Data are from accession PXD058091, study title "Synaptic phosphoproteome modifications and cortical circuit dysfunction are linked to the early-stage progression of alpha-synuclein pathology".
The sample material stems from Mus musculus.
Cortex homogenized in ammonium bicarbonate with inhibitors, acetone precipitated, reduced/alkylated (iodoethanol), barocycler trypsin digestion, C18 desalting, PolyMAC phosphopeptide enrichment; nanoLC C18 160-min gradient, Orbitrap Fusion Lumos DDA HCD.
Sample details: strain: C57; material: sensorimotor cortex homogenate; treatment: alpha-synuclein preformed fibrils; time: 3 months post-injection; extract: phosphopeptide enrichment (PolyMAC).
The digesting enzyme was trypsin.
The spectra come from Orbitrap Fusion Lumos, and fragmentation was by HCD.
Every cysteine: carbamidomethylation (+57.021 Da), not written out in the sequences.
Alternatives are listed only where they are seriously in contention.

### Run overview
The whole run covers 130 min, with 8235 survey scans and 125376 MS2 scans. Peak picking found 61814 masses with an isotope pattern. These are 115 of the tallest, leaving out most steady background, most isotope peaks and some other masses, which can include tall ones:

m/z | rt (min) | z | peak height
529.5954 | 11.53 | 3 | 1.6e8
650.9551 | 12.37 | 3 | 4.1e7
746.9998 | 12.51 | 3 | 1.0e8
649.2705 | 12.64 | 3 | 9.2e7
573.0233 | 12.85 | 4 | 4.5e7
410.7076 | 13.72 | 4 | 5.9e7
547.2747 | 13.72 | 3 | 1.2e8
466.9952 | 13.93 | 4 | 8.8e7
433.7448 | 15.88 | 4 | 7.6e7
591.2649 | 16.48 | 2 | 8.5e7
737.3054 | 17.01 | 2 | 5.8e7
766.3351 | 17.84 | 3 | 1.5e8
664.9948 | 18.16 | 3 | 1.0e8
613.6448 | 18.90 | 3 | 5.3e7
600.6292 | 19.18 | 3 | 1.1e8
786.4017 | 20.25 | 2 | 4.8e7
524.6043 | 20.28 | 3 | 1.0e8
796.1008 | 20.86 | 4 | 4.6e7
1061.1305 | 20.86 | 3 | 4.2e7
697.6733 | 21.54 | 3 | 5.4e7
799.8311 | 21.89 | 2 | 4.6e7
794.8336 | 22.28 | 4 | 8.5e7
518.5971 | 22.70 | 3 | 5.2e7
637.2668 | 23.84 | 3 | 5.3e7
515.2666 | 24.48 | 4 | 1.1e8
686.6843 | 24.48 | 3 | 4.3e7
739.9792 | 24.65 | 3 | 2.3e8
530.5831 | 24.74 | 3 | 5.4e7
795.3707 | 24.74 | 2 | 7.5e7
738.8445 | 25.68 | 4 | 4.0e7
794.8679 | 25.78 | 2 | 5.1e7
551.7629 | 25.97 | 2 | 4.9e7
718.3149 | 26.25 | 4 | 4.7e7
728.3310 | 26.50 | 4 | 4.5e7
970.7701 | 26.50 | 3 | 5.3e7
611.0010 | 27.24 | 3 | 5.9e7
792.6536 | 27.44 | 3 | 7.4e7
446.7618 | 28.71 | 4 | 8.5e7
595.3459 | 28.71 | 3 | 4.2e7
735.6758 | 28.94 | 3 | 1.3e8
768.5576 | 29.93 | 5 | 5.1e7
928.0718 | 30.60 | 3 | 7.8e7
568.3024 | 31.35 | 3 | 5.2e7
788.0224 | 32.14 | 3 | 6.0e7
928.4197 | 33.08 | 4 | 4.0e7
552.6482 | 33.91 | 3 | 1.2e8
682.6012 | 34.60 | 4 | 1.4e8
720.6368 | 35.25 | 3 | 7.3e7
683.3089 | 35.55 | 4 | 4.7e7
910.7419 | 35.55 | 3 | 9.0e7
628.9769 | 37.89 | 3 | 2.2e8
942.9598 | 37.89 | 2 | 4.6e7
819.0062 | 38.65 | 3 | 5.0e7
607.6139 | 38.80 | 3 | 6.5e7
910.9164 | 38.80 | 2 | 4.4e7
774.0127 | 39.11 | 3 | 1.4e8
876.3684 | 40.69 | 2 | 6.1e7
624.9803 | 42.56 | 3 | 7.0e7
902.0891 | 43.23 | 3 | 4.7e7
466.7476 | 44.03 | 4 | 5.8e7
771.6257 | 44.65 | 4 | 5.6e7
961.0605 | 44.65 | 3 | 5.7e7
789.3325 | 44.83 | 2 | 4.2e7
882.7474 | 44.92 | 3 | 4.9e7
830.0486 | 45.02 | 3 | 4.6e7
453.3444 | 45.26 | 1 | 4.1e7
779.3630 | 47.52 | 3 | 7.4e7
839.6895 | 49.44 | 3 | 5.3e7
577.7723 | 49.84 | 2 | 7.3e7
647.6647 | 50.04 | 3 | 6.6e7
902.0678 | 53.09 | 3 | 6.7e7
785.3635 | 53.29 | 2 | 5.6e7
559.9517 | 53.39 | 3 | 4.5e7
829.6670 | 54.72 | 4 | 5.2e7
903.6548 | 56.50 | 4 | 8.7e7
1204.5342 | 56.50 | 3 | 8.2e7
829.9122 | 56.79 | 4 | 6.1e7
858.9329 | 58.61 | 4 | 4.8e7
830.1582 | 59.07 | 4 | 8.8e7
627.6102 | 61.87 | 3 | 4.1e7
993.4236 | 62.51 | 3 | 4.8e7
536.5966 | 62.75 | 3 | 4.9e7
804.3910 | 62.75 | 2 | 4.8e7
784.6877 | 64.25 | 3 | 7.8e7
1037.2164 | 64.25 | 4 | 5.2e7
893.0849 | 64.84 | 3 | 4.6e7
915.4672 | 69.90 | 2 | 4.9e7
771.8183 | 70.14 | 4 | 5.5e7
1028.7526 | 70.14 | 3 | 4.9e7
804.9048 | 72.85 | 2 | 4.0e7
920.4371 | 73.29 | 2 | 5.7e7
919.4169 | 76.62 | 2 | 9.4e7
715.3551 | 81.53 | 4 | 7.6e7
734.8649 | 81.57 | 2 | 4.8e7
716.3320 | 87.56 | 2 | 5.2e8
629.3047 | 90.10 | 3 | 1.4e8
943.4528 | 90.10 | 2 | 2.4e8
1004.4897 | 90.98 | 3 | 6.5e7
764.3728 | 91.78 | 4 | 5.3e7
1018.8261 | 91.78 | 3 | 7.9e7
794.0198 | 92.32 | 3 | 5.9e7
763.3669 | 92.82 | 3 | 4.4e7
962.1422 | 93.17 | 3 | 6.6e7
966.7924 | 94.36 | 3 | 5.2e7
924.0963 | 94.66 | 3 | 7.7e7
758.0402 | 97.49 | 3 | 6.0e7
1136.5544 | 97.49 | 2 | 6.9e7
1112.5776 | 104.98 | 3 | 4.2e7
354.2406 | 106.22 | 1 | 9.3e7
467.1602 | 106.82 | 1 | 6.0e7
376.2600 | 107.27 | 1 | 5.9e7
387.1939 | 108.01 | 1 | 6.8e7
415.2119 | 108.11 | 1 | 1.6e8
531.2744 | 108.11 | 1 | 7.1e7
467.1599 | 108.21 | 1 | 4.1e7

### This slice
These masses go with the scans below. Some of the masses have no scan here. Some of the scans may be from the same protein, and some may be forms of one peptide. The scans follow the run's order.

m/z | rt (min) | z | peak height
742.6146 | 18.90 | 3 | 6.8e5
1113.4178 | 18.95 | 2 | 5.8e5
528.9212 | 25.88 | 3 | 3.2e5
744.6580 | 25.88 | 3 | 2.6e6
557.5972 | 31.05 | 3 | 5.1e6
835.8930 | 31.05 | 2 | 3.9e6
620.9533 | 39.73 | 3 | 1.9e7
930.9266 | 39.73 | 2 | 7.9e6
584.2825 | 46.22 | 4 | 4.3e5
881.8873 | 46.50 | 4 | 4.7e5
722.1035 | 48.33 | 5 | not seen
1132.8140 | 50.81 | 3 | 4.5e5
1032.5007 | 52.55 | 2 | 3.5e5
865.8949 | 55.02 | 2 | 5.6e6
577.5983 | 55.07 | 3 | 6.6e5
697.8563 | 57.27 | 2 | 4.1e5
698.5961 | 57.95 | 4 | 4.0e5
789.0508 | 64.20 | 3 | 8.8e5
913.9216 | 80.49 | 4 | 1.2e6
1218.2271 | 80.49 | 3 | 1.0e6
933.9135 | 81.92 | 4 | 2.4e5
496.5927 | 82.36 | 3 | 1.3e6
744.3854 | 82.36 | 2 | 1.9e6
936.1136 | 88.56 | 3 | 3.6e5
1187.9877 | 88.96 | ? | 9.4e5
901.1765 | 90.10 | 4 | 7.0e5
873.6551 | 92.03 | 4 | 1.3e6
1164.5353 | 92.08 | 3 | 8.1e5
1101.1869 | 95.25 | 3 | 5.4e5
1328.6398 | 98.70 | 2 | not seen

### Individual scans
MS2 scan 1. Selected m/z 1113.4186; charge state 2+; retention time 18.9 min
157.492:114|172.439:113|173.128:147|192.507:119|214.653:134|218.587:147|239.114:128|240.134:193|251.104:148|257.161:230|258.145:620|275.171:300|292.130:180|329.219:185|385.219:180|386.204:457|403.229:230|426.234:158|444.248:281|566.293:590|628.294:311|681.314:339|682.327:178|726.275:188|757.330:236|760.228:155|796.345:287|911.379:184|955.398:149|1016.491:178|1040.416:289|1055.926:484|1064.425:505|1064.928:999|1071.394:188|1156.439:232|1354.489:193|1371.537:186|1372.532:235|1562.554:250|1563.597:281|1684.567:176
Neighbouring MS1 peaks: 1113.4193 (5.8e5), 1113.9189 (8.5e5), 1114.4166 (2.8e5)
Call: KSLDS(+79.97)DESEDEDDDYQQK
Probability: 90%
Next best: KS(+79.97)LDSDESEDEDDDYQQK 10%
The peaks do not settle the modification site.
Source protein: 28 kDa heat- and acid-stable phosphoprotein (Pdap1, Q3UHX2)
Assigned peaks (first sequence):
| m/z | ion |
|---|---|
| 257.161 | y2-H2O+ |
| 258.145 | y2-NH3+ |
| 275.171 | y2+ |
| 292.130 | int YQ |
| 329.219 | b3+ |
| 385.219 | y3-H2O+ |
| 386.204 | y3-NH3+ |
| 403.229 | y3+ |
| 426.234 | b4-H2O+ |
| 444.248 | b4+ |
| 566.293 | y4+ |
| 628.294 | b6-H3PO4+ |
| 681.314 | y5+ |
| 726.275 | b6+ |
| 757.330 | b7-H3PO4+ |
| 796.345 | y6+ |
| 911.379 | y7+ |
| 1040.416 | y8+ |
| 1064.425 | precursor-H3PO4++ |
| 1064.928 | precursor-H3PO4++ M+1 |
| 1071.394 | b9+ |
| 1354.489 | y11-NH3+ |
| 1371.537 | y11+ |
| 1372.532 | y11+ M+1 |
| 1562.554 | b14-H3PO4+ |

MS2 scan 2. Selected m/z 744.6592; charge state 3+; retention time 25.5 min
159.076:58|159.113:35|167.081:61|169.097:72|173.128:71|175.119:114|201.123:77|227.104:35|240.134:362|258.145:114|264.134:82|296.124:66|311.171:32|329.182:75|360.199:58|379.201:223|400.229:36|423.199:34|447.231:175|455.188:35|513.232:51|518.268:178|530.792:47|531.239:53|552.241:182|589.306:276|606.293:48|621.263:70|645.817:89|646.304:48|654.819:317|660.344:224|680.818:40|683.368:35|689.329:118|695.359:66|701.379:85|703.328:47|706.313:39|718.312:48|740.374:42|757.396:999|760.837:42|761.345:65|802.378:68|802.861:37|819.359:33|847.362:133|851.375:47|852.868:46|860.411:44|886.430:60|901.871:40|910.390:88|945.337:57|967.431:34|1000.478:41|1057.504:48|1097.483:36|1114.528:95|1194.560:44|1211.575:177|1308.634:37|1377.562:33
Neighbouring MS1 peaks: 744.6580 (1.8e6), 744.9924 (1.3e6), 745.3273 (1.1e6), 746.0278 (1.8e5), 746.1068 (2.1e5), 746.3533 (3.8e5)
Call: ASVASDPES(+79.97)PPGGNEPAAASGQR
Probability: 99%
Next best: n/a
Source protein: mRNA cap guanine-N(7) methyltransferase (Rnmt, Q9D0L8)
Assigned peaks:
| m/z | ion |
|---|---|
| 159.076 | b2+ |
| 169.097 | int PA |
| 175.119 | y1+ |
| 227.104 | int PE |
| 240.134 | b3-H2O+ |
| 258.145 | b3+ |
| 311.171 | b4-H2O+ |
| 329.182 | b4+ |
| 360.199 | y3+ |
| 379.201 | y8++ |
| 423.199 | int PPGGN |
| 447.231 | y4+ |
| 455.188 | int PGGNE |
| 513.232 | b6-H2O+ |
| 518.268 | y5+ |
| 531.239 | b6+ |
| 552.241 | int PPGGNE |
| 589.306 | y6+ |
| 606.293 | y13++ |
| 645.817 | y14-H2O++ |
| 646.304 | y14-NH3++ |
| 654.819 | y14++ |
| 660.344 | y7+ |
| 689.329 | y15-H3PO4++ |
| 740.374 | y8-NH3+ |
| 757.396 | y8+ |
| 802.378 | y17-H3PO4++ |
| 886.430 | y9+ |
| 1000.478 | y10+ |
| 1057.504 | y11+ |
| 1114.528 | y12+ |
| 1194.560 | y13-NH3+ |
| 1211.575 | y13+ |
| 1308.634 | y14+ |

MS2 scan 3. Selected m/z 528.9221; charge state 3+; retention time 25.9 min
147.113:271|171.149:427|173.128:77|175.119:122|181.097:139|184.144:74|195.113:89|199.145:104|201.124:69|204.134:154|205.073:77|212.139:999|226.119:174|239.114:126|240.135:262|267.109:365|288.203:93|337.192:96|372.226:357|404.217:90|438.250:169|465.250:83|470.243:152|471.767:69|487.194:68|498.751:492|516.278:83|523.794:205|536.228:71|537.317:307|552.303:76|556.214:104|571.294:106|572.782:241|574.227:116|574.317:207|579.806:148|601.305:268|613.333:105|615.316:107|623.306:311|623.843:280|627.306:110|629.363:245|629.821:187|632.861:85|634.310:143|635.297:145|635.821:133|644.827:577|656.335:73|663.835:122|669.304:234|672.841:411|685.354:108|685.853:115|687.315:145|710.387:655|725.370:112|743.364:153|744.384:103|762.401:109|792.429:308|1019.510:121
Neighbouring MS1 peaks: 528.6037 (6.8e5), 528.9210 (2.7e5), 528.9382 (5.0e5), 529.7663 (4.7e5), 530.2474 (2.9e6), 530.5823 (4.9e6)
Call: VVSS(+79.97)IEQKTEGAEK
Probability: 85%
Next best: VVS(+79.97)SIEQKTEGAEK 15%
The peaks do not settle the modification site.
Source protein: 14-3-3 protein zeta/delta (Ywhaz, P63101)
Assigned peaks (first sequence):
| m/z | ion |
|---|---|
| 147.113 | y1+ |
| 171.149 | a2+ |
| 199.145 | b2+ |
| 404.217 | y4+ |
| 601.305 | y11-H3PO4++ |
| 634.310 | y6+ |
| 644.827 | y12-H3PO4++ |
| 725.370 | b7-H3PO4+ |
| 743.364 | y13++ |
| 744.384 | y7-H2O+ |
| 762.401 | y7+ |
| 1019.510 | y9+ |

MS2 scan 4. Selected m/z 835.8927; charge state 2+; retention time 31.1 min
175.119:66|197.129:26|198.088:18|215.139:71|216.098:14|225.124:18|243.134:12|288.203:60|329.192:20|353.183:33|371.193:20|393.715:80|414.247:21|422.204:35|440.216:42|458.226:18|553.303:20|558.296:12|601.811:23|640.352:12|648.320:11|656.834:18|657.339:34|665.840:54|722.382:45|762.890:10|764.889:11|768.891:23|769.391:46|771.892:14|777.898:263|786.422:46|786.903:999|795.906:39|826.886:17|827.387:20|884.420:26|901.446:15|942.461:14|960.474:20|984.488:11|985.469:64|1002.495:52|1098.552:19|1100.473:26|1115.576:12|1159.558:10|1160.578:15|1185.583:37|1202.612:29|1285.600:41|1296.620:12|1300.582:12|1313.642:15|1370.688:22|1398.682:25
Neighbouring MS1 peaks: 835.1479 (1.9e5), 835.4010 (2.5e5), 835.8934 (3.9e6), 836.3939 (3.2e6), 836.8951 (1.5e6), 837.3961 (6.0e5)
Call: EIQSITDESRGS(+79.97)IR
Probability: 95%
Next best: n/a
Source protein: Solute carrier family 12 member 5 (Slc12a5, Q91V14)
Assigned peaks:
| m/z | ion |
|---|---|
| 175.119 | y1+ |
| 198.088 | int QS-H2O |
| 215.139 | a2+ |
| 216.098 | int QS |
| 225.124 | b2-H2O+ |
| 243.134 | b2+ |
| 288.203 | y2+ |
| 353.183 | b3-H2O+ |
| 371.193 | b3+ |
| 393.715 | y7-H3PO4++ |
| 414.247 | y4-H3PO4+ |
| 440.216 | b4-H2O+ |
| 458.226 | b4+ |
| 553.303 | b5-H2O+ |
| 558.296 | y10-H3PO4++ |
| 601.811 | y11-H3PO4++ |
| 665.840 | y12-H3PO4++ |
| 722.382 | y13-H3PO4++ |
| 786.422 | y7-H3PO4+ |
| 786.903 | precursor-H3PO4++ |
| 826.886 | precursor-H2O++ |
| 827.387 | precursor-H2O++ M+1 |
| 901.446 | y8-H3PO4+ |
| 1002.495 | y9-H3PO4+ |
| 1100.473 | y9+ |
| 1115.576 | y10-H3PO4+ |
| 1159.558 | b10+ |
| 1202.612 | y11-H3PO4+ |
| 1285.600 | b12-H3PO4+ |
| 1300.582 | y11+ |
| 1398.682 | b13-H3PO4+ |

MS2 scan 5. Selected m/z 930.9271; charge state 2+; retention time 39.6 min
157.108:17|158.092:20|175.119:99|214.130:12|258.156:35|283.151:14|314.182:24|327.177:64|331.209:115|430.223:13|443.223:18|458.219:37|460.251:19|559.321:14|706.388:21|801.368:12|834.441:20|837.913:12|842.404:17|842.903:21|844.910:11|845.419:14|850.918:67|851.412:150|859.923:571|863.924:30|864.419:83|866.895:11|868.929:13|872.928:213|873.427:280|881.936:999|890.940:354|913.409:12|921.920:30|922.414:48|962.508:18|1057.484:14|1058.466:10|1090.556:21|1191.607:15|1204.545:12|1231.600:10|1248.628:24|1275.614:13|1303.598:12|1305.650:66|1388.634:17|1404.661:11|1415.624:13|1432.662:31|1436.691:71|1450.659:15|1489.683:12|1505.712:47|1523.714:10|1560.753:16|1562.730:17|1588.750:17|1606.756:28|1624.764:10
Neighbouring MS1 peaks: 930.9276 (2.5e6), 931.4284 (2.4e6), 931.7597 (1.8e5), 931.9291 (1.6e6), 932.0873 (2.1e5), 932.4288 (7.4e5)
Call: RTS(+79.97)MGGTQQQFVEGVR
Probability: 95%
Next best: n/a
Source protein: Catenin beta-1 (Ctnnb1, Q02248)
Assigned peaks:
| m/z | ion |
|---|---|
| 157.108 | y1-H2O+ |
| 158.092 | y1-NH3+ |
| 175.119 | y1+ |
| 258.156 | b2+ |
| 314.182 | y3-NH3+ |
| 327.177 | b3-H3PO4+ |
| 331.209 | y3+ |
| 443.223 | y4-NH3+ |
| 458.219 | b4-H3PO4+ |
| 460.251 | y4+ |
| 559.321 | y5+ |
| 706.388 | y6+ |
| 801.368 | b8-H3PO4+ |
| 834.441 | y7+ |
| 881.936 | precursor-H3PO4++ |
| 921.920 | precursor-H2O++ |
| 922.414 | precursor-NH3++ |
| 962.508 | y8+ |
| 1057.484 | b10-H3PO4+ |
| 1090.556 | y9+ |
| 1191.607 | y10+ |
| 1204.545 | b11-H3PO4+ |
| 1231.600 | y11-NH3+ |
| 1248.628 | y11+ |
| 1305.650 | y12+ |
| 1432.662 | b13-H3PO4+ |
| 1436.691 | y13+ |
| 1489.683 | b14-H3PO4+ |
| 1505.712 | y14-H3PO4+ |
| 1588.750 | b15-H3PO4+ |
| 1606.756 | y15-H3PO4+ |

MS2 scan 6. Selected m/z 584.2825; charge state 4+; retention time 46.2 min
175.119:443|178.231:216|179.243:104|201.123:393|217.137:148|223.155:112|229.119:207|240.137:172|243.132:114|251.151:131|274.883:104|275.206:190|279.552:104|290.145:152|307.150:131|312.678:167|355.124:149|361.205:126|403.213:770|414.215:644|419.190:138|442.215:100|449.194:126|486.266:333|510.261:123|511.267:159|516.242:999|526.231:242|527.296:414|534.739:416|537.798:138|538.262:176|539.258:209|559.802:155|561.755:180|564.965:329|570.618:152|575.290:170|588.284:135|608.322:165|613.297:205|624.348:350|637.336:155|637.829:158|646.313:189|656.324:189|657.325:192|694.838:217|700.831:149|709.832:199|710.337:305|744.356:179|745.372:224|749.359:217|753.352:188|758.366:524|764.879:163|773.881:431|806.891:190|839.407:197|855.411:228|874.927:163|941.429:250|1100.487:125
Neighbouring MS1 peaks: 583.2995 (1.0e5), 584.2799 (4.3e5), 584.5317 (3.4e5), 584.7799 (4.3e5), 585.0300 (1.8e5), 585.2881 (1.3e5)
Call: LYHLPPPSVGPHSTAS(+79.97)PPEDR
Probability: 85%
Next best: n/a
Source protein: Neuron navigator 1 (Nav1, Q8CH77)
Assigned peaks:
| m/z | ion |
|---|---|
| 175.119 | y1+ |
| 290.145 | y2+ |
| 307.150 | y5++ |
| 312.678 | b5++ |
| 361.205 | b6++ |
| 414.215 | b3+ |
| 419.190 | y3+ |
| 511.267 | int YHLP |
| 516.242 | y4+ |
| 527.296 | b4+ |
| 575.290 | int PSVGPH |
| 613.297 | y5+ |
| 624.348 | b5+ |
| 709.832 | y14-H3PO4++ |
| 710.337 | y14-H3PO4++ M+1 |
| 753.352 | y7-H3PO4+ |
| 758.366 | y15-H3PO4++ |
| 806.891 | y16-H3PO4++ |
| 855.411 | y17-H3PO4++ |
| 941.429 | y9-H3PO4+ |

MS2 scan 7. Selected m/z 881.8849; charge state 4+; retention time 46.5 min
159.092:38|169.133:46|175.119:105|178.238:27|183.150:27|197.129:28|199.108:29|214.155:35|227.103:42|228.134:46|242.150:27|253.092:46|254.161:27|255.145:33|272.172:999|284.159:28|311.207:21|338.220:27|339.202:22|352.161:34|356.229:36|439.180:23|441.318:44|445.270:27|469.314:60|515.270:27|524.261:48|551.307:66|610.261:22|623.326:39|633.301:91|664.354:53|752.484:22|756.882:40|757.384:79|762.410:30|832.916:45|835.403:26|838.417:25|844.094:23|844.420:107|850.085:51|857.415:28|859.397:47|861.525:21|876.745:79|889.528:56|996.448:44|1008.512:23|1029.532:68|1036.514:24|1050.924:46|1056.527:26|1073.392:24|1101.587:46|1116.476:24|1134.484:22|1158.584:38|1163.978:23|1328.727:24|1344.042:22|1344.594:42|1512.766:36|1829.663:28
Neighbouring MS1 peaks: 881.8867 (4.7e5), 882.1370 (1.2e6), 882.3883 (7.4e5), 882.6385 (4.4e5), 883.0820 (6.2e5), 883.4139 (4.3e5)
Call: KVQIPVSHPDPEPVSDNEDDSY(+79.97)DEEVHDPR
Probability: 40%
Next best: KVQIPVSHPDPEPVS(+79.97)DNEDDSYDEEVHDPR 25%; KVQIPVSHPDPEPVSDNEDDS(+79.97)YDEEVHDPR 25%
The peaks do not settle the modification site.
Source protein: Tight junction protein 1 (Tjp1, P39447)
Assigned peaks (first sequence):
| m/z | ion |
|---|---|
| 169.133 | int PV-CO |
| 175.119 | y1+ |
| 197.129 | int PV |
| 199.108 | int PE-CO |
| 214.155 | int QI-CO |
| 227.103 | int PE |
| 228.134 | int VQ |
| 242.150 | int QI |
| 253.092 | int HD |
| 254.161 | y2-H2O+ |
| 255.145 | y2-NH3+ |
| 272.172 | y2+ |
| 284.159 | int PVS |
| 338.220 | b3-H2O+ |
| 339.202 | b3-NH3+ |
| 352.161 | int VHD |
| 356.229 | b3+ |
| 439.180 | int PDPE |
| 441.318 | a4+ |
| 445.270 | b8++ |
| 469.314 | b4+ |
| 524.261 | y4+ |
| 551.307 | b10++ |
| 623.326 | y5+ |
| 633.301 | int PVSHPD |
| 664.354 | b12++ |
| 762.410 | b14++ |
| 861.525 | a8+ |
| 889.528 | b8+ |
| 996.448 | y8+ |

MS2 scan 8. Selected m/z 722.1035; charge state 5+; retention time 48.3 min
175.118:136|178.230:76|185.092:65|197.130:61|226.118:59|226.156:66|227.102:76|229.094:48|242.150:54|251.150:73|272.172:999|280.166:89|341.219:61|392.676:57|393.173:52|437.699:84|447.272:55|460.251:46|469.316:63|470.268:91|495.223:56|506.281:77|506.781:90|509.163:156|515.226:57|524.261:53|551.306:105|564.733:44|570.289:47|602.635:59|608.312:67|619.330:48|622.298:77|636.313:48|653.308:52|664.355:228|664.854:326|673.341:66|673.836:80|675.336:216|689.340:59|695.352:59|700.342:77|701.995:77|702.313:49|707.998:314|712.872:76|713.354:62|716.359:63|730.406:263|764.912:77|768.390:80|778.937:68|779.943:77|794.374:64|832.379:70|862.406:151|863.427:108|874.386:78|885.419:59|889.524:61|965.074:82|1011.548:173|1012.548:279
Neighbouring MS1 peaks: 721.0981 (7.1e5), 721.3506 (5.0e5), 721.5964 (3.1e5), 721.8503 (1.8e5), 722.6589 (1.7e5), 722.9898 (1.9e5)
Call: KVQIPVSHPDPEPVS(+79.97)DNEDDSY(+79.97)DEEVHDPR as its M+2 isotope
Probability: 35%
Next best: KVQIPVSHPDPEPVSDNEDDS(+79.97)Y(+79.97)DEEVHDPR as its M+2 isotope 30%; KVQIPVSHPDPEPVS(+79.97)DNEDDS(+79.97)YDEEVHDPR as its M+2 isotope 15%
The peaks do not settle the modification site.
Source protein: Tight junction protein 1 (Tjp1, P39447)
Assigned peaks (first sequence):
| m/z | ion |
|---|---|
| 175.118 | y1+ |
| 226.156 | b4-H2O++ |
| 272.172 | y2+ |
| 341.219 | int VQI |
| 469.316 | b4+ |
| 495.223 | int EEVH |
| 524.261 | y4+ |
| 551.306 | b10++ |
| 664.355 | b12++ |
| 664.854 | b12++ M+1 |
| 712.872 | b13++ |
| 889.524 | b8+ |

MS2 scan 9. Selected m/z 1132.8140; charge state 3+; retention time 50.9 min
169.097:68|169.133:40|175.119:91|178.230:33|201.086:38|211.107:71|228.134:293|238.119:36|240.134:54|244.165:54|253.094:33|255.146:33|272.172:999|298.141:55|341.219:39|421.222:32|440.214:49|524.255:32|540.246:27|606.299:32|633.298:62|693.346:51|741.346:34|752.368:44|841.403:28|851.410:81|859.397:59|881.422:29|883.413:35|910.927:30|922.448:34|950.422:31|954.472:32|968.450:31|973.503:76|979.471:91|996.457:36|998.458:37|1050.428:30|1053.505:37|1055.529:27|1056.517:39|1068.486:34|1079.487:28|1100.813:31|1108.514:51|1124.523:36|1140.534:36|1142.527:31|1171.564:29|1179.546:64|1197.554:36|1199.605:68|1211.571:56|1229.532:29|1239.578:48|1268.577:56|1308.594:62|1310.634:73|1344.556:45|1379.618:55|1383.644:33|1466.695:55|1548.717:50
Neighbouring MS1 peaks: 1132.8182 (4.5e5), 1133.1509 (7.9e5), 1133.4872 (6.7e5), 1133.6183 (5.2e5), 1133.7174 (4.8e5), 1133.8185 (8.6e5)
Call: VQIPVSHPDPEPVS(+79.97)DNEDDSYDEEVHDPR
Probability: 45%
Next best: VQIPVSHPDPEPVSDNEDDS(+79.97)YDEEVHDPR 40%
The peaks do not settle the modification site.
Source protein: Tight junction protein 1 (Tjp1, P39447)
Assigned peaks (first sequence):
| m/z | ion |
|---|---|
| 175.119 | y1+ |
| 211.107 | b2-NH3+ |
| 228.134 | b2+ |
| 253.094 | int HD |
| 255.146 | y2-NH3+ |
| 272.172 | y2+ |
| 341.219 | b3+ |
| 421.222 | int PVSH |
| 524.255 | y4+ |
| 606.299 | y5-NH3+ |
| 633.298 | int PVSHPD |
| 752.368 | y6+ |
| 973.503 | b9+ |
| 1050.428 | y18-H3PO4++ |
| 1199.605 | b11+ |

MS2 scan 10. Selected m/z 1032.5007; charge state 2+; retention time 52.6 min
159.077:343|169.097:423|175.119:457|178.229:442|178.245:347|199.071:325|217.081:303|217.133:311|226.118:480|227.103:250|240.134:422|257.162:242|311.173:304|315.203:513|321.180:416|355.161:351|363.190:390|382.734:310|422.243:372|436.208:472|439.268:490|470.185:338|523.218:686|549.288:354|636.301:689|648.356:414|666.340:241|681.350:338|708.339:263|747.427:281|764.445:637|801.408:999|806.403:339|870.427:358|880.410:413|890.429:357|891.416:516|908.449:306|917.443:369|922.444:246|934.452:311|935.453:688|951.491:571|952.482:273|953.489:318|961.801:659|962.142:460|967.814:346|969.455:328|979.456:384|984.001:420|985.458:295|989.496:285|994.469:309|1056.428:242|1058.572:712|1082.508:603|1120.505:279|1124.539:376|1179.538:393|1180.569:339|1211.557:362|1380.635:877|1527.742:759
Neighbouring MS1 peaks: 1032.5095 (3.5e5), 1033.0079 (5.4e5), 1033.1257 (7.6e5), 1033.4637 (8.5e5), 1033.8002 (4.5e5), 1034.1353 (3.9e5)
Call: KQS(+79.97)LPQEDPDVVVIDSSK
Probability: 90%
Next best: n/a
Source protein: Voltage-gated inwardly rectifying potassium channel KCNH7 (Kcnh7, Q9ER47)
Assigned peaks:
| m/z | ion |
|---|---|
| 240.134 | b2-NH3+ |
| 257.162 | b2+ |
| 321.180 | y3+ |
| 436.208 | y4+ |
| 439.268 | b4-H3PO4+ |
| 549.288 | y5+ |
| 648.356 | y6+ |
| 747.427 | y7+ |
| 806.403 | b14-NH3++ |
| 908.449 | b8-H3PO4+ |
| 1058.572 | y10+ |
| 1527.742 | y14+ |

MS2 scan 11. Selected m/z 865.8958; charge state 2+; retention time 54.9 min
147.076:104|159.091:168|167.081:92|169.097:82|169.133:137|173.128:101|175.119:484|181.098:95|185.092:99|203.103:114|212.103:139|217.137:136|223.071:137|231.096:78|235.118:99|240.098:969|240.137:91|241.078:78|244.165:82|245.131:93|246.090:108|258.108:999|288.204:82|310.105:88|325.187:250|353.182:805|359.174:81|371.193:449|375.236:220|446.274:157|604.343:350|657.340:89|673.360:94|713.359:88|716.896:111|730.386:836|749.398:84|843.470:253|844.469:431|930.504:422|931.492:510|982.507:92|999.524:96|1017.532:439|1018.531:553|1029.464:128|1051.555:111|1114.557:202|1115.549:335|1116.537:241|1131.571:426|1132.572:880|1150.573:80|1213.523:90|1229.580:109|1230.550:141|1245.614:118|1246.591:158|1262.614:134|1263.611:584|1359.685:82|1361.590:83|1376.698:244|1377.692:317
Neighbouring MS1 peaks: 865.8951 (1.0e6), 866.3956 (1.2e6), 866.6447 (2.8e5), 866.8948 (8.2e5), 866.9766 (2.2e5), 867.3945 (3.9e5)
Call: EQLMNSSLGS(+79.97)GTASLR
Probability: 98%
Next best: n/a
Source protein: Disks large homolog 4 (Dlg4, Q62108)
Assigned peaks:
| m/z | ion |
|---|---|
| 175.119 | y1+ |
| 217.137 | int LM-CO |
| 240.098 | b2-H2O+ |
| 245.131 | int LM |
| 246.090 | int MN |
| 258.108 | b2+ |
| 288.204 | y2+ |
| 353.182 | b3-H2O+ |
| 359.174 | int LMN |
| 371.193 | b3+ |
| 375.236 | y3+ |
| 446.274 | y4+ |
| 604.343 | y6+ |
| 673.360 | y7-H3PO4+ |
| 730.386 | y8-H3PO4+ |
| 843.470 | y9-H3PO4+ |
| 930.504 | y10-H3PO4+ |
| 1017.532 | y11-H3PO4+ |
| 1018.531 | y11-H3PO4+ M+1 |
| 1029.464 | b10-H3PO4+ |
| 1131.571 | y12-H3PO4+ |
| 1262.614 | y13-H3PO4+ |

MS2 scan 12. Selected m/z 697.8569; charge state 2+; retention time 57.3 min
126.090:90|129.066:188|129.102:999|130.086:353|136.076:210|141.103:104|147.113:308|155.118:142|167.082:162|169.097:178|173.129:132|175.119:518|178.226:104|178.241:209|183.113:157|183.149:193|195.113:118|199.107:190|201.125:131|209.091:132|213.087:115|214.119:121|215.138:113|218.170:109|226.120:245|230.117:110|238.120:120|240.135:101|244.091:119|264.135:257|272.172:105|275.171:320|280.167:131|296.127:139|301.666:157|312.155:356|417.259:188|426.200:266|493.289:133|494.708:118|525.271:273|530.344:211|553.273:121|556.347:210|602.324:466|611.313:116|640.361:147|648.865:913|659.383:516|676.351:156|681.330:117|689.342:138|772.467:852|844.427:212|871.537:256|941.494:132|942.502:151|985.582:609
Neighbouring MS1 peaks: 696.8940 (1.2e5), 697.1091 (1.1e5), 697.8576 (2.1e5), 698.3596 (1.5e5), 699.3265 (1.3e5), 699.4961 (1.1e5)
Call: S(+79.97)LENVLEINKR
Probability: 99%
Next best: n/a
Source protein: Disks large homolog 4 (Dlg4, Q62108)
Assigned peaks:
| m/z | ion |
|---|---|
| 175.119 | y1+ |
| 183.113 | b2-H3PO4+ |
| 312.155 | b3-H3PO4+ |
| 417.259 | y3+ |
| 426.200 | b4-H3PO4+ |
| 493.289 | y8++ |
| 525.271 | b5-H3PO4+ |
| 530.344 | y4+ |
| 648.865 | precursor-H3PO4++ |
| 659.383 | y5+ |
| 689.342 | precursor-NH3++ |
| 772.467 | y6+ |
| 871.537 | y7+ |
| 985.582 | y8+ |

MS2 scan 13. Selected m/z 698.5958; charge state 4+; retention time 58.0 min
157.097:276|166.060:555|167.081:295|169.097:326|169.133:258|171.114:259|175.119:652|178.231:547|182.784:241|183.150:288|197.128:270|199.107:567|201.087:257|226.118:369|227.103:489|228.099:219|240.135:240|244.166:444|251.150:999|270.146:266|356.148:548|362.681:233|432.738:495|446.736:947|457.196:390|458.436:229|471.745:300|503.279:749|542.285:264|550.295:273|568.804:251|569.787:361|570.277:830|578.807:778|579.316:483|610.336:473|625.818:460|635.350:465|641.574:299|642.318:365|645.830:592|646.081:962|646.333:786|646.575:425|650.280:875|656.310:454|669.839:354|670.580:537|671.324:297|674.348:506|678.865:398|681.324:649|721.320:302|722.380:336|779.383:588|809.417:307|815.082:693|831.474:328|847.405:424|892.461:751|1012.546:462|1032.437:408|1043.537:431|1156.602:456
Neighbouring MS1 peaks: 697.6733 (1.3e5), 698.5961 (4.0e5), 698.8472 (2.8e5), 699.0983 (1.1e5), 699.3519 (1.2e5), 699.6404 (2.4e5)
Call: IHDLREQLMNSSLGSGTASLRS(+79.97)NPK
Probability: 35%
Next best: IHDLREQLMNSSLGSGTAS(+79.97)LRSNPK 25%; IHDLREQLMNSSLGS(+79.97)GTASLRSNPK 20%; IHDLREQLMNSSLGSGT(+79.97)ASLRSNPK 20%
The peaks do not settle the modification site.
Source protein: Disks large homolog 4 (Dlg4, Q62108)
Assigned peaks (first sequence):
| m/z | ion |
|---|---|
| 240.135 | b4++ |
| 244.166 | y2+ |
| 251.150 | b2+ |
| 446.736 | b7++ |
| 503.279 | b8++ |
| 550.295 | y11-H3PO4++ |
| 568.804 | b9++ |
| 578.807 | y12-H3PO4++ |
| 625.818 | b10++ |
| 678.865 | y14-H3PO4++ |
| 722.380 | y15-H3PO4++ |
| 892.461 | b7+ |
| 1012.546 | y10-H3PO4+ |
| 1156.602 | y12-H3PO4+ |

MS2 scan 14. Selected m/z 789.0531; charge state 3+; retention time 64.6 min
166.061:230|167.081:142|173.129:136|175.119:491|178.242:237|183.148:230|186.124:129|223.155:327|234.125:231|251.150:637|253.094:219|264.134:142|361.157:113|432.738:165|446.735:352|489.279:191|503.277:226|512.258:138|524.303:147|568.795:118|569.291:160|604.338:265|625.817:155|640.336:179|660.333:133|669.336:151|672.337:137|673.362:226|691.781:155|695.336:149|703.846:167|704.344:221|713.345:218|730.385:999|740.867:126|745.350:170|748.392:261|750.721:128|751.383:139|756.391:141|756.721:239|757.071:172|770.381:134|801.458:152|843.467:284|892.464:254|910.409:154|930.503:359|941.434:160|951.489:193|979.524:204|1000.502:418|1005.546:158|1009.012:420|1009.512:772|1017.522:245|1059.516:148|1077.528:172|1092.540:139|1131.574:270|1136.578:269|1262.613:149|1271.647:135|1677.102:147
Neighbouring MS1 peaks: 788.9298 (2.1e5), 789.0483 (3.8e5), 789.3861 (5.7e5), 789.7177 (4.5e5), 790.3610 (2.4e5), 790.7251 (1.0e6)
Against scan 11, the neutral mass is about 634.36 Da heavier. Recurring here: that scan's y1+ and y6+. Shifted by that mass: that scan's b2+ to 892.464 (b7+ here), b3+ to 1005.546 (b8+ here).
Call: IHDLREQLMNSSLGS(+79.97)GTASLR
Probability: 95%
Next best: n/a
Source protein: Disks large homolog 4 (Dlg4, Q62108)
Assigned peaks:
| m/z | ion |
|---|---|
| 175.119 | y1+ |
| 223.155 | a2+ |
| 251.150 | b2+ |
| 253.094 | int HD |
| 446.735 | b7++ |
| 503.277 | b8++ |
| 568.795 | b9++ |
| 604.338 | y6+ |
| 625.817 | b10++ |
| 660.333 | b11-H2O++ |
| 669.336 | b11++ |
| 673.362 | y7-H3PO4+ |
| 703.846 | b12-H2O++ |
| 704.344 | b12-NH3++ |
| 730.385 | y8-H3PO4+ |
| 756.391 | precursor-H3PO4+++ |
| 756.721 | precursor-H3PO4+++ M+1 |
| 843.467 | y9-H3PO4+ |
| 892.464 | b7+ |
| 930.503 | y10-H3PO4+ |
| 941.434 | y9+ |
| 951.489 | y18-H3PO4++ |
| 1005.546 | b8+ |
| 1009.012 | y19-H3PO4++ |
| 1009.512 | y19-H3PO4++ M+1 |
| 1017.522 | y11-H3PO4+ |
| 1077.528 | y20-H3PO4++ |
| 1131.574 | y12-H3PO4+ |
| 1136.578 | b9+ |
| 1262.613 | y13-H3PO4+ |

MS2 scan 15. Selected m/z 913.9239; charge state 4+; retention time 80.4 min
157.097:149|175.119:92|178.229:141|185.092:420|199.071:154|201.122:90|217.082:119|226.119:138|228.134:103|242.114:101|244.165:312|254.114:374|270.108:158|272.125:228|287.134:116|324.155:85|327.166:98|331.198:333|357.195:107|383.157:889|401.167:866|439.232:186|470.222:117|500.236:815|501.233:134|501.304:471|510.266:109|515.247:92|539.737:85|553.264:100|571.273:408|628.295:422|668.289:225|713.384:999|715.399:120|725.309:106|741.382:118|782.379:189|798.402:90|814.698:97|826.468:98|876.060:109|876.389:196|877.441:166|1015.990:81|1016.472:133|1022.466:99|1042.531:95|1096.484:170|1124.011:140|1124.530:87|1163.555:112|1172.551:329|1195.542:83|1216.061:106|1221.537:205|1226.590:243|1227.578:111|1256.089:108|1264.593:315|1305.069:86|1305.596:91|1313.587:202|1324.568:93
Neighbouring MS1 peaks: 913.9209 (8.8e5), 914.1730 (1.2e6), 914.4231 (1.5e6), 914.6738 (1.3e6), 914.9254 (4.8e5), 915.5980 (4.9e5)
Call: (+42.01)-AASEVAGLGAGTPSPSESSALCASKS(+79.97)DESLPDGLSPK
Probability: 55%
Next best: (+42.01)-AASEVAGLGAGTPSPSESSALCASKSDES(+79.97)LPDGLSPK 25%; (+42.01)-AASEVAGLGAGTPSPSESS(+79.97)ALCASKSDESLPDGLSPK 5%; (+42.01)-AASEVAGLGAGTPSPSES(+79.97)SALCASKSDESLPDGLSPK 5%
The peaks do not settle the modification site.
Source protein: RING finger protein 214 (Rnf214, Q8BFU3)
Assigned peaks (first sequence):
| m/z | ion |
|---|---|
| 157.097 | a2+ |
| 185.092 | b2+ |
| 199.071 | int SE-H2O |
| 201.122 | int SL |
| 217.082 | int SE |
| 228.134 | int VAG |
| 244.165 | y2+ |
| 254.114 | b3-H2O+ |
| 270.108 | int PDG |
| 272.125 | b3+ |
| 287.134 | int GAGT |
| 327.166 | int AGTP |
| 331.198 | y3+ |
| 357.195 | y7++ |
| 383.157 | b4-H2O+ |
| 401.167 | b4+ |
| 470.222 | int PDGLS |
| 500.236 | b5+ |
| 501.304 | y5+ |
| 553.264 | b6-H2O+ |
| 571.273 | b6+ |
| 628.295 | b7+ |
| 713.384 | y7+ |
| 741.382 | b8+ |
| 798.402 | b9+ |
| 814.698 | y23+++ |
| 826.468 | y8+ |
| 876.060 | y25+++ |
| 876.389 | y25+++ M+1 |
| 1015.990 | y20-H3PO4++ |
| 1172.551 | y23-H3PO4++ |
| 1216.061 | y24-H3PO4++ |
| 1221.537 | y23++ |
| 1226.590 | y12-H3PO4+ |
| 1264.593 | y25-H3PO4++ |
| 1305.069 | y25-NH3++ |
| 1313.587 | y25++ |
| 1324.568 | y12+ |

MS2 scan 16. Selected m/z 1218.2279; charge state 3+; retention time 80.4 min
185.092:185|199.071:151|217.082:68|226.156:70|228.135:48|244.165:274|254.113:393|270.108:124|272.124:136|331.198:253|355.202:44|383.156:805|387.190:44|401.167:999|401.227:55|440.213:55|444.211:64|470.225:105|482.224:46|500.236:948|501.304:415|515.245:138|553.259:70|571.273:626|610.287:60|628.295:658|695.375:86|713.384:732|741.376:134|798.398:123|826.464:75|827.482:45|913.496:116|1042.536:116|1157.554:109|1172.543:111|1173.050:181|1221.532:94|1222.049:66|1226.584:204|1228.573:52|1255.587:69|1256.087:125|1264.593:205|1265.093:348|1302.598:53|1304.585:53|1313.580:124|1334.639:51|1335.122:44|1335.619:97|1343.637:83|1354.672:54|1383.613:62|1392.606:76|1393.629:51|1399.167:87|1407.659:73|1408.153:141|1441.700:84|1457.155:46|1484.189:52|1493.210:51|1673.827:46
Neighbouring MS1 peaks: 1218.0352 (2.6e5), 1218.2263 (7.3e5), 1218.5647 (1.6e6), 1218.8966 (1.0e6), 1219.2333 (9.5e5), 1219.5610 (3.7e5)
Call: (+42.01)-AASEVAGLGAGTPSPSESSALCASKS(+79.97)DESLPDGLSPK
Probability: 90%
Next best: (+42.01)-AASEVAGLGAGTPSPSESSALCAS(+79.97)KSDESLPDGLSPK 5%
The peaks do not settle the modification site.
Source protein: RING finger protein 214 (Rnf214, Q8BFU3)
Assigned peaks (first sequence):
| m/z | ion |
|---|---|
| 185.092 | b2+ |
| 199.071 | int SE-H2O |
| 217.082 | int SE |
| 226.156 | y2-H2O+ |
| 228.135 | int VAG |
| 244.165 | y2+ |
| 254.113 | b3-H2O+ |
| 270.108 | int PDG |
| 272.124 | b3+ |
| 331.198 | y3+ |
| 383.156 | b4-H2O+ |
| 387.190 | int ASEV |
| 401.167 | b4+ |
| 470.225 | int PDGLS |
| 482.224 | b5-H2O+ |
| 500.236 | b5+ |
| 501.304 | y5+ |
| 553.259 | b6-H2O+ |
| 571.273 | b6+ |
| 610.287 | b7-H2O+ |
| 628.295 | b7+ |
| 695.375 | y7-H2O+ |
| 713.384 | y7+ |
| 741.376 | b8+ |
| 798.398 | b9+ |
| 826.464 | y8+ |
| 913.496 | y9+ |
| 1042.536 | y10+ |
| 1157.554 | y11+ |
| 1172.543 | y23-H3PO4++ |
| 1173.050 | y23-H3PO4++ M+1 |
| 1221.532 | y23++ |
| 1226.584 | y12-H3PO4+ |
| 1264.593 | y25-H3PO4++ |
| 1265.093 | y25-H3PO4++ M+1 |
| 1304.585 | y25-H2O++ |
| 1313.580 | y25++ |
| 1343.637 | y27-H3PO4++ |
| 1354.672 | y13-H3PO4+ |
| 1383.613 | y27-H2O++ |
| 1392.606 | y27++ |
| 1407.659 | y29-H3PO4++ |
| 1408.153 | y29-H3PO4++ M+1 |
| 1441.700 | y14-H3PO4+ |

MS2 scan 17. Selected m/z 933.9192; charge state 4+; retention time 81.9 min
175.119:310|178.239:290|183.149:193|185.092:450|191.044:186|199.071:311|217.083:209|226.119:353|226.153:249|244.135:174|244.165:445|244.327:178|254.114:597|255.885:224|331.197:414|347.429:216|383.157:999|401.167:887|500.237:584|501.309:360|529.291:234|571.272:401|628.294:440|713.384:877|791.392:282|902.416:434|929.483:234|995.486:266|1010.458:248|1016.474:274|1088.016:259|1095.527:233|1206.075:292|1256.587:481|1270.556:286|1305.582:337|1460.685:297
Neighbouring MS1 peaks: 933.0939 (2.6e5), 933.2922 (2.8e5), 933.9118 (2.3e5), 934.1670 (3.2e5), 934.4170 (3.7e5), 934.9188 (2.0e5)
Call: (+42.01)-AASEVAGLGAGT(+79.97)PS(+79.97)PSESSALCASKSDESLPDGLSPK
Probability: 10%
Next best: (+42.01)-AASEVAGLGAGTPS(+79.97)PSESSALCASKSDES(+79.97)LPDGLSPK 10%; (+42.01)-AASEVAGLGAGT(+79.97)PSPSESSALCASKSDES(+79.97)LPDGLSPK 5%; (+42.01)-AASEVAGLGAGTPS(+79.97)PSESSALCASKS(+79.97)DESLPDGLSPK 5%
The peaks do not settle the modification site.
Source protein: RING finger protein 214 (Rnf214, Q8BFU3), if the peptide is right
Assigned peaks (first sequence):
| m/z | ion |
|---|---|
| 185.092 | b2+ |
| 199.071 | int SE-H2O |
| 217.083 | int SE |
| 226.153 | y2-H2O+ |
| 244.165 | y2+ |
| 254.114 | b3-H2O+ |
| 331.197 | y3+ |
| 383.157 | b4-H2O+ |
| 401.167 | b4+ |
| 500.237 | b5+ |
| 501.309 | y5+ |
| 571.272 | b6+ |
| 628.294 | b7+ |
| 713.384 | y7+ |
| 1016.474 | y20-NH3++ |

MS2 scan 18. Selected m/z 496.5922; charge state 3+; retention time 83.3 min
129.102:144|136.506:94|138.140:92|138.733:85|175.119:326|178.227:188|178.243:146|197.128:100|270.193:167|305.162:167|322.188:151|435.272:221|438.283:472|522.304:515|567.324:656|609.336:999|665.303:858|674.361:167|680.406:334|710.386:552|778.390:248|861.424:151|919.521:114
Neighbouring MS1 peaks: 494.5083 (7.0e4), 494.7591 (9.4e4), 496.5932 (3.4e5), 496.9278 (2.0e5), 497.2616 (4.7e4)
Call: RLS(+79.97)VELTSSLFR
Probability: 99%
Next best: n/a
Source protein: Catenin beta-1 (Ctnnb1, Q02248)
Assigned peaks:
| m/z | ion |
|---|---|
| 175.119 | y1+ |
| 270.193 | b2+ |
| 305.162 | y2-NH3+ |
| 322.188 | y2+ |
| 435.272 | y3+ |
| 438.283 | b4-H3PO4+ |
| 522.304 | y4+ |
| 567.324 | b5-H3PO4+ |
| 609.336 | y5+ |
| 665.303 | b5+ |
| 680.406 | b6-H3PO4+ |
| 710.386 | y6+ |
| 778.390 | b6+ |
| 861.424 | b7-H2O+ |

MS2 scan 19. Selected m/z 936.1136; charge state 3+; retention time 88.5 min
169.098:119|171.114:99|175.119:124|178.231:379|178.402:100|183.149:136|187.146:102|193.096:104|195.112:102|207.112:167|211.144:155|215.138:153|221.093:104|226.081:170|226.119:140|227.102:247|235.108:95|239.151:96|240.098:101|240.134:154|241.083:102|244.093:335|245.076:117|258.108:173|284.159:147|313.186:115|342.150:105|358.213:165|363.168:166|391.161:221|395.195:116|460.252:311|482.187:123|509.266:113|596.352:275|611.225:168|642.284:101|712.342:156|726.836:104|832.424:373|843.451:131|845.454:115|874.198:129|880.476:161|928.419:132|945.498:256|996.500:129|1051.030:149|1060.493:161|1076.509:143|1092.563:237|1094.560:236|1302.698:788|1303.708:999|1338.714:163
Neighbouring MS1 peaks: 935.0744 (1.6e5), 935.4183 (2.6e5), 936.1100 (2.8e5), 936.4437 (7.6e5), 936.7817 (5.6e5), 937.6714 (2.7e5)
Call: SSSFIS(+79.97)SIDDEQKPLFLGTVDSTPR
Probability: 30%
Next best: SSSFISS(+79.97)IDDEQKPLFLGTVDSTPR 25%; S(+79.97)SSFISSIDDEQKPLFLGTVDSTPR 15%; SSS(+79.97)FISSIDDEQKPLFLGTVDSTPR 10%
The peaks do not settle the modification site.
Source protein: Voltage-gated inwardly rectifying potassium channel KCNH7 (Kcnh7, Q9ER47), if the peptide is right
Assigned peaks (first sequence):
| m/z | ion |
|---|---|
| 175.119 | y1+ |
| 244.093 | b3-H2O+ |
| 358.213 | int PLF |
| 391.161 | b4-H2O+ |
| 460.252 | y4+ |
| 832.424 | y8+ |
| 945.498 | y9+ |
| 1051.030 | y19-NH3++ |
| 1092.563 | y10+ |
| 1302.698 | y12+ |
| 1303.708 | y12+ M+1 |

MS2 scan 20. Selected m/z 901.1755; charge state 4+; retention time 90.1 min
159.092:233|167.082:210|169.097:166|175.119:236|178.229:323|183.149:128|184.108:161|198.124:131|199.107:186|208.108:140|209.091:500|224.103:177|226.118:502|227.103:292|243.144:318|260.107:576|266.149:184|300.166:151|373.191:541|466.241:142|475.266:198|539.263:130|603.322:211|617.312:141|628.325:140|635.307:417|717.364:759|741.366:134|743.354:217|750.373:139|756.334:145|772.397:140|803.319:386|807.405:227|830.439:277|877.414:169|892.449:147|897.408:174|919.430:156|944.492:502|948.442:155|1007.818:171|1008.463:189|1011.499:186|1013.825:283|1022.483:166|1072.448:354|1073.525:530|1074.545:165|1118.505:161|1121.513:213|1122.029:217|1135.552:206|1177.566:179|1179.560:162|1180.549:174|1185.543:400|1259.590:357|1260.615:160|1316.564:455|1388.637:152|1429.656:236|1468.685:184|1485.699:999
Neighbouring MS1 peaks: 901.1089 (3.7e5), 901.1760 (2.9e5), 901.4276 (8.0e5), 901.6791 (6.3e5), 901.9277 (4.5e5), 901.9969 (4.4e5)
Call: NKGPS(+79.97)PVSSEGIKDFFSMKPEWENLNQSNVR
Probability: 75%
Next best: NKGPSPVSS(+79.97)EGIKDFFSMKPEWENLNQSNVR 10%; NKGPSPVSSEGIKDFFS(+79.97)MKPEWENLNQSNVR 5%; NKGPSPVS(+79.97)SEGIKDFFSMKPEWENLNQSNVR 5%
The peaks do not settle the modification site.
Source protein: Solute carrier family 12 member 5 (Slc12a5, Q91V14)
Assigned peaks (first sequence):
| m/z | ion |
|---|---|
| 159.092 | imm W |
| 175.119 | y1+ |
| 226.118 | b2-NH3+ |
| 243.144 | b2+ |
| 300.166 | b3+ |
| 466.241 | b5-H3PO4+ |
| 475.266 | y4+ |
| 603.322 | y5+ |
| 717.364 | y6+ |
| 743.354 | y12++ |
| 807.405 | y13++ |
| 830.439 | y7+ |
| 944.492 | y8+ |
| 1022.483 | b11-H3PO4+ |
| 1073.525 | y9+ |
| 1135.552 | b12-H3PO4+ |
| 1259.590 | y10+ |
| 1388.637 | y11+ |
| 1468.685 | y12-NH3+ |
| 1485.699 | y12+ |

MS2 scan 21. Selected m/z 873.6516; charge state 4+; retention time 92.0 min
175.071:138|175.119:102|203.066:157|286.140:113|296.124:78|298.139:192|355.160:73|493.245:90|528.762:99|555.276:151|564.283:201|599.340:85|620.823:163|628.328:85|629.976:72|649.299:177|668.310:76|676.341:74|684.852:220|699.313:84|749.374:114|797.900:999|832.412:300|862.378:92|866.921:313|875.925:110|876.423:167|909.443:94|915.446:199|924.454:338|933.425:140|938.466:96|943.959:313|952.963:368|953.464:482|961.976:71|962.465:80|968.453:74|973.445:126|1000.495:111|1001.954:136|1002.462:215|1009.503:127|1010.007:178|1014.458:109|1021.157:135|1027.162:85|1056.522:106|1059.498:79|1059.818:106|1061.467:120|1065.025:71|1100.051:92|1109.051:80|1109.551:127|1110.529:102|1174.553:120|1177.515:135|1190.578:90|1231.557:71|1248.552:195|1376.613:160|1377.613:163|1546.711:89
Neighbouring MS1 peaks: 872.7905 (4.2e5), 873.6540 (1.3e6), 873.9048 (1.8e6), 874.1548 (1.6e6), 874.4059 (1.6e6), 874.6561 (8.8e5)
Call: DSLGDFIEHYAQLGPSS(+79.97)PEQLAAGAEEGGGPRR
Probability: 98%
Next best: n/a
Source protein: Transcriptional regulator protein Pur-beta (Purb, O35295)
Assigned peaks:
| m/z | ion |
|---|---|
| 175.071 | a2+ |
| 175.119 | y1+ |
| 203.066 | b2+ |
| 286.140 | int LGD |
| 298.139 | b3-H2O+ |
| 355.160 | b4-H2O+ |
| 493.245 | y10++ |
| 528.762 | y11++ |
| 555.276 | y12-H2O++ |
| 564.283 | y12++ |
| 599.340 | y6+ |
| 620.823 | y13++ |
| 649.299 | y19+++ |
| 668.310 | y20+++ |
| 676.341 | y14-NH3++ |
| 684.852 | y14++ |
| 749.374 | y15++ |
| 797.900 | y16++ |
| 832.412 | y17-H3PO4++ |
| 875.925 | y18-H3PO4++ |
| 876.423 | y18-H3PO4++ M+1 |
| 924.454 | y19-H3PO4++ |
| 952.963 | y20-H3PO4++ |
| 953.464 | y20-H3PO4++ M+1 |
| 968.453 | y10-NH3+ |
| 973.445 | y19++ |
| 1001.954 | y20++ |
| 1002.462 | y20++ M+1 |
| 1009.503 | y21-H3PO4++ |
| 1010.007 | y21-H3PO4++ M+1 |
| 1014.458 | b9+ |
| 1056.522 | y11+ |
| 1059.498 | y30+++ |
| 1109.051 | y23-H3PO4++ |
| 1109.551 | y12-H2O+ |
| 1110.529 | y12-NH3+ |
| 1177.515 | b10+ |
| 1190.578 | y24-H3PO4++ |
| 1248.552 | b11+ |
| 1376.613 | b12+ |
| 1377.613 | b12+ M+1 |
| 1546.711 | b14+ |

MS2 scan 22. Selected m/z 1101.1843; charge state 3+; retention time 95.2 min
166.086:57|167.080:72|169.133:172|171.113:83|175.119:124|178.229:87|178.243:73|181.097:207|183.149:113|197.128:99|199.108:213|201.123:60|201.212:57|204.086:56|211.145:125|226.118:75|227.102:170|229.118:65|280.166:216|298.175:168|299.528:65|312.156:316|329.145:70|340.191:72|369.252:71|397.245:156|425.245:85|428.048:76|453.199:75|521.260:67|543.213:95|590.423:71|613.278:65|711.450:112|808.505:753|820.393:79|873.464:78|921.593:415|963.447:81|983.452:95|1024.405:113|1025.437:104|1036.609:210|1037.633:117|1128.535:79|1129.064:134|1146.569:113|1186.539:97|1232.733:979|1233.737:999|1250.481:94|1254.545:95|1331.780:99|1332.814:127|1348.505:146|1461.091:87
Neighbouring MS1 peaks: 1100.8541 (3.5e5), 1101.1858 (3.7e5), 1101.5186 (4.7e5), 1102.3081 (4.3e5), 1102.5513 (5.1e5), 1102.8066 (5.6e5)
Call: no confident match

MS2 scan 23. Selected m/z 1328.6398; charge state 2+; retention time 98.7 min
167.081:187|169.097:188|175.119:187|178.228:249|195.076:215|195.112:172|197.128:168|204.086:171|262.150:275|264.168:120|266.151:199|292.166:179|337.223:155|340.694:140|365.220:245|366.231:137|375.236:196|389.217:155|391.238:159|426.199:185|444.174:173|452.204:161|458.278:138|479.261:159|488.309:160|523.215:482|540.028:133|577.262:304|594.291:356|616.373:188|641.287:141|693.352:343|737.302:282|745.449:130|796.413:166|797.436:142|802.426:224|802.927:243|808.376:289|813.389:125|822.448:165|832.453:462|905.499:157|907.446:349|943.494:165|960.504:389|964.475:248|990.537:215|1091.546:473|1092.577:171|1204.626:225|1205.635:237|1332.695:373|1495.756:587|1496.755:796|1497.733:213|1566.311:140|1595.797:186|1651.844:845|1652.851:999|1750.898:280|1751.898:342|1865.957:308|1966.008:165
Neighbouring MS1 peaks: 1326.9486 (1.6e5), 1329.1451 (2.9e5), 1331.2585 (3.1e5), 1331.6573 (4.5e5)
Call: VS(+79.97)PVNDVDVGVYQLMQSEQLLSR
Probability: 99%
Next best: n/a
Source protein: Charged multivesicular body protein 7 (Chmp7, Q8R1T1)
Assigned peaks:
| m/z | ion |
|---|---|
| 169.097 | b2-H3PO4+ |
| 175.119 | y1+ |
| 197.128 | int PV |
| 262.150 | y2+ |
| 266.151 | b3-H3PO4+ |
| 365.220 | b4-H3PO4+ |
| 375.236 | y3+ |
| 426.199 | int PVND |
| 444.174 | int NDVD |
| 479.261 | b5-H3PO4+ |
| 594.291 | b6-H3PO4+ |
| 616.373 | y5+ |
| 693.352 | b7-H3PO4+ |
| 808.376 | b8-H3PO4+ |
| 832.453 | y7+ |
| 907.446 | b9-H3PO4+ |
| 943.494 | y8-NH3+ |
| 960.504 | y8+ |
| 964.475 | b10-H3PO4+ |
| 1091.546 | y9+ |
| 1204.626 | y10+ |
| 1205.635 | y10+ M+1 |
| 1332.695 | y11+ |
| 1495.756 | y12+ |
| 1496.755 | y12+ M+1 |
| 1651.844 | y14+ |
| 1652.851 | y14+ M+1 |
| 1750.898 | y15+ |
| 1751.898 | y15+ M+1 |
| 1865.957 | y16+ |

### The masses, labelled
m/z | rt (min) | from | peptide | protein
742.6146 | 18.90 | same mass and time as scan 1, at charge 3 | KSLDS(+79.97)DESEDEDDDYQQK (site uncertain) | Pdap1
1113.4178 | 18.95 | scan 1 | KSLDS(+79.97)DESEDEDDDYQQK (site uncertain) | Pdap1
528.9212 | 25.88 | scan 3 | VVSS(+79.97)IEQKTEGAEK (site uncertain) | Ywhaz
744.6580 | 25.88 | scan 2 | ASVASDPES(+79.97)PPGGNEPAAASGQR | Rnmt
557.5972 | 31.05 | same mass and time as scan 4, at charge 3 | EIQSITDESRGS(+79.97)IR | Slc12a5
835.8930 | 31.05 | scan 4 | EIQSITDESRGS(+79.97)IR | Slc12a5
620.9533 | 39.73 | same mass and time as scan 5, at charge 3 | RTS(+79.97)MGGTQQQFVEGVR | Ctnnb1
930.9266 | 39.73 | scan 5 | RTS(+79.97)MGGTQQQFVEGVR | Ctnnb1
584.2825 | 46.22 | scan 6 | LYHLPPPSVGPHSTAS(+79.97)PPEDR | Nav1
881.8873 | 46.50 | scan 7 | KVQIPVSHPDPEPVSDNEDDSY(+79.97)DEEVHDPR (site uncertain) | Tjp1
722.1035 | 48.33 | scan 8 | KVQIPVSHPDPEPVS(+79.97)DNEDDSY(+79.97)DEEVHDPR as its M+2 isotope (site uncertain) | Tjp1
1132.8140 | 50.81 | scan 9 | VQIPVSHPDPEPVS(+79.97)DNEDDSYDEEVHDPR (site uncertain) | Tjp1
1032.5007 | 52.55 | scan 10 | KQS(+79.97)LPQEDPDVVVIDSSK | Kcnh7
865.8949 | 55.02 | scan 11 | EQLMNSSLGS(+79.97)GTASLR | Dlg4
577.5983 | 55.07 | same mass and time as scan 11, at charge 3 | EQLMNSSLGS(+79.97)GTASLR | Dlg4
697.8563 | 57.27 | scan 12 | S(+79.97)LENVLEINKR | Dlg4
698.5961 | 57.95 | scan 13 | IHDLREQLMNSSLGSGTASLRS(+79.97)NPK (site uncertain) | Dlg4
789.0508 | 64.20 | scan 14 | IHDLREQLMNSSLGS(+79.97)GTASLR | Dlg4
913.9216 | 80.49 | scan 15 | (+42.01)-AASEVAGLGAGTPSPSESSALCASKS(+79.97)DESLPDGLSPK (site uncertain) | Rnf214
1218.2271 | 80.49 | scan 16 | (+42.01)-AASEVAGLGAGTPSPSESSALCASKS(+79.97)DESLPDGLSPK (site uncertain) | Rnf214
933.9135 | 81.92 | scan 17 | (+42.01)-AASEVAGLGAGT(+79.97)PS(+79.97)PSESSALCASKSDESLPDGLSPK (only a guess) | Rnf214, if the peptide is right
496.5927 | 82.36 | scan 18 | RLS(+79.97)VELTSSLFR | Ctnnb1
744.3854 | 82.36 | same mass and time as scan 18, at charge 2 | RLS(+79.97)VELTSSLFR | Ctnnb1
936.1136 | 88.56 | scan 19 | SSSFIS(+79.97)SIDDEQKPLFLGTVDSTPR (only a guess) | Kcnh7, if the peptide is right
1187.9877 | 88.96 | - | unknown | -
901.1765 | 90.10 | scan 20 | NKGPS(+79.97)PVSSEGIKDFFSMKPEWENLNQSNVR (site uncertain) | Slc12a5
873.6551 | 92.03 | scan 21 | DSLGDFIEHYAQLGPSS(+79.97)PEQLAAGAEEGGGPRR | Purb
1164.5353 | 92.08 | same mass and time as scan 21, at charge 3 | DSLGDFIEHYAQLGPSS(+79.97)PEQLAAGAEEGGGPRR | Purb
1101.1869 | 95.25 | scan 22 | unknown | -
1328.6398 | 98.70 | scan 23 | VS(+79.97)PVNDVDVGVYQLMQSEQLLSR | Chmp7

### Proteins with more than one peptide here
- Scans 4 and 20: 2 peptides of Solute carrier family 12 member 5 (Slc12a5, Q91V14). These scans cover residues 952-965 and 1040-1070 of its 1138 residues.
- Scans 5 and 18: 2 peptides of Catenin beta-1 (Ctnnb1, Q02248). These scans cover residues 550-565 and 673-684 of its 781 residues.
- Scans 7, 8 and 9: 2 peptides of Tight junction protein 1 (Tjp1, P39447). These scans cover residues 111-140 of its 1745 residues.
- Scans 11, 12, 13 and 14: 4 peptides of Disks large homolog 4 (Dlg4, Q62108). These scans cover residues 404-428 and 654-664 of its 724 residues.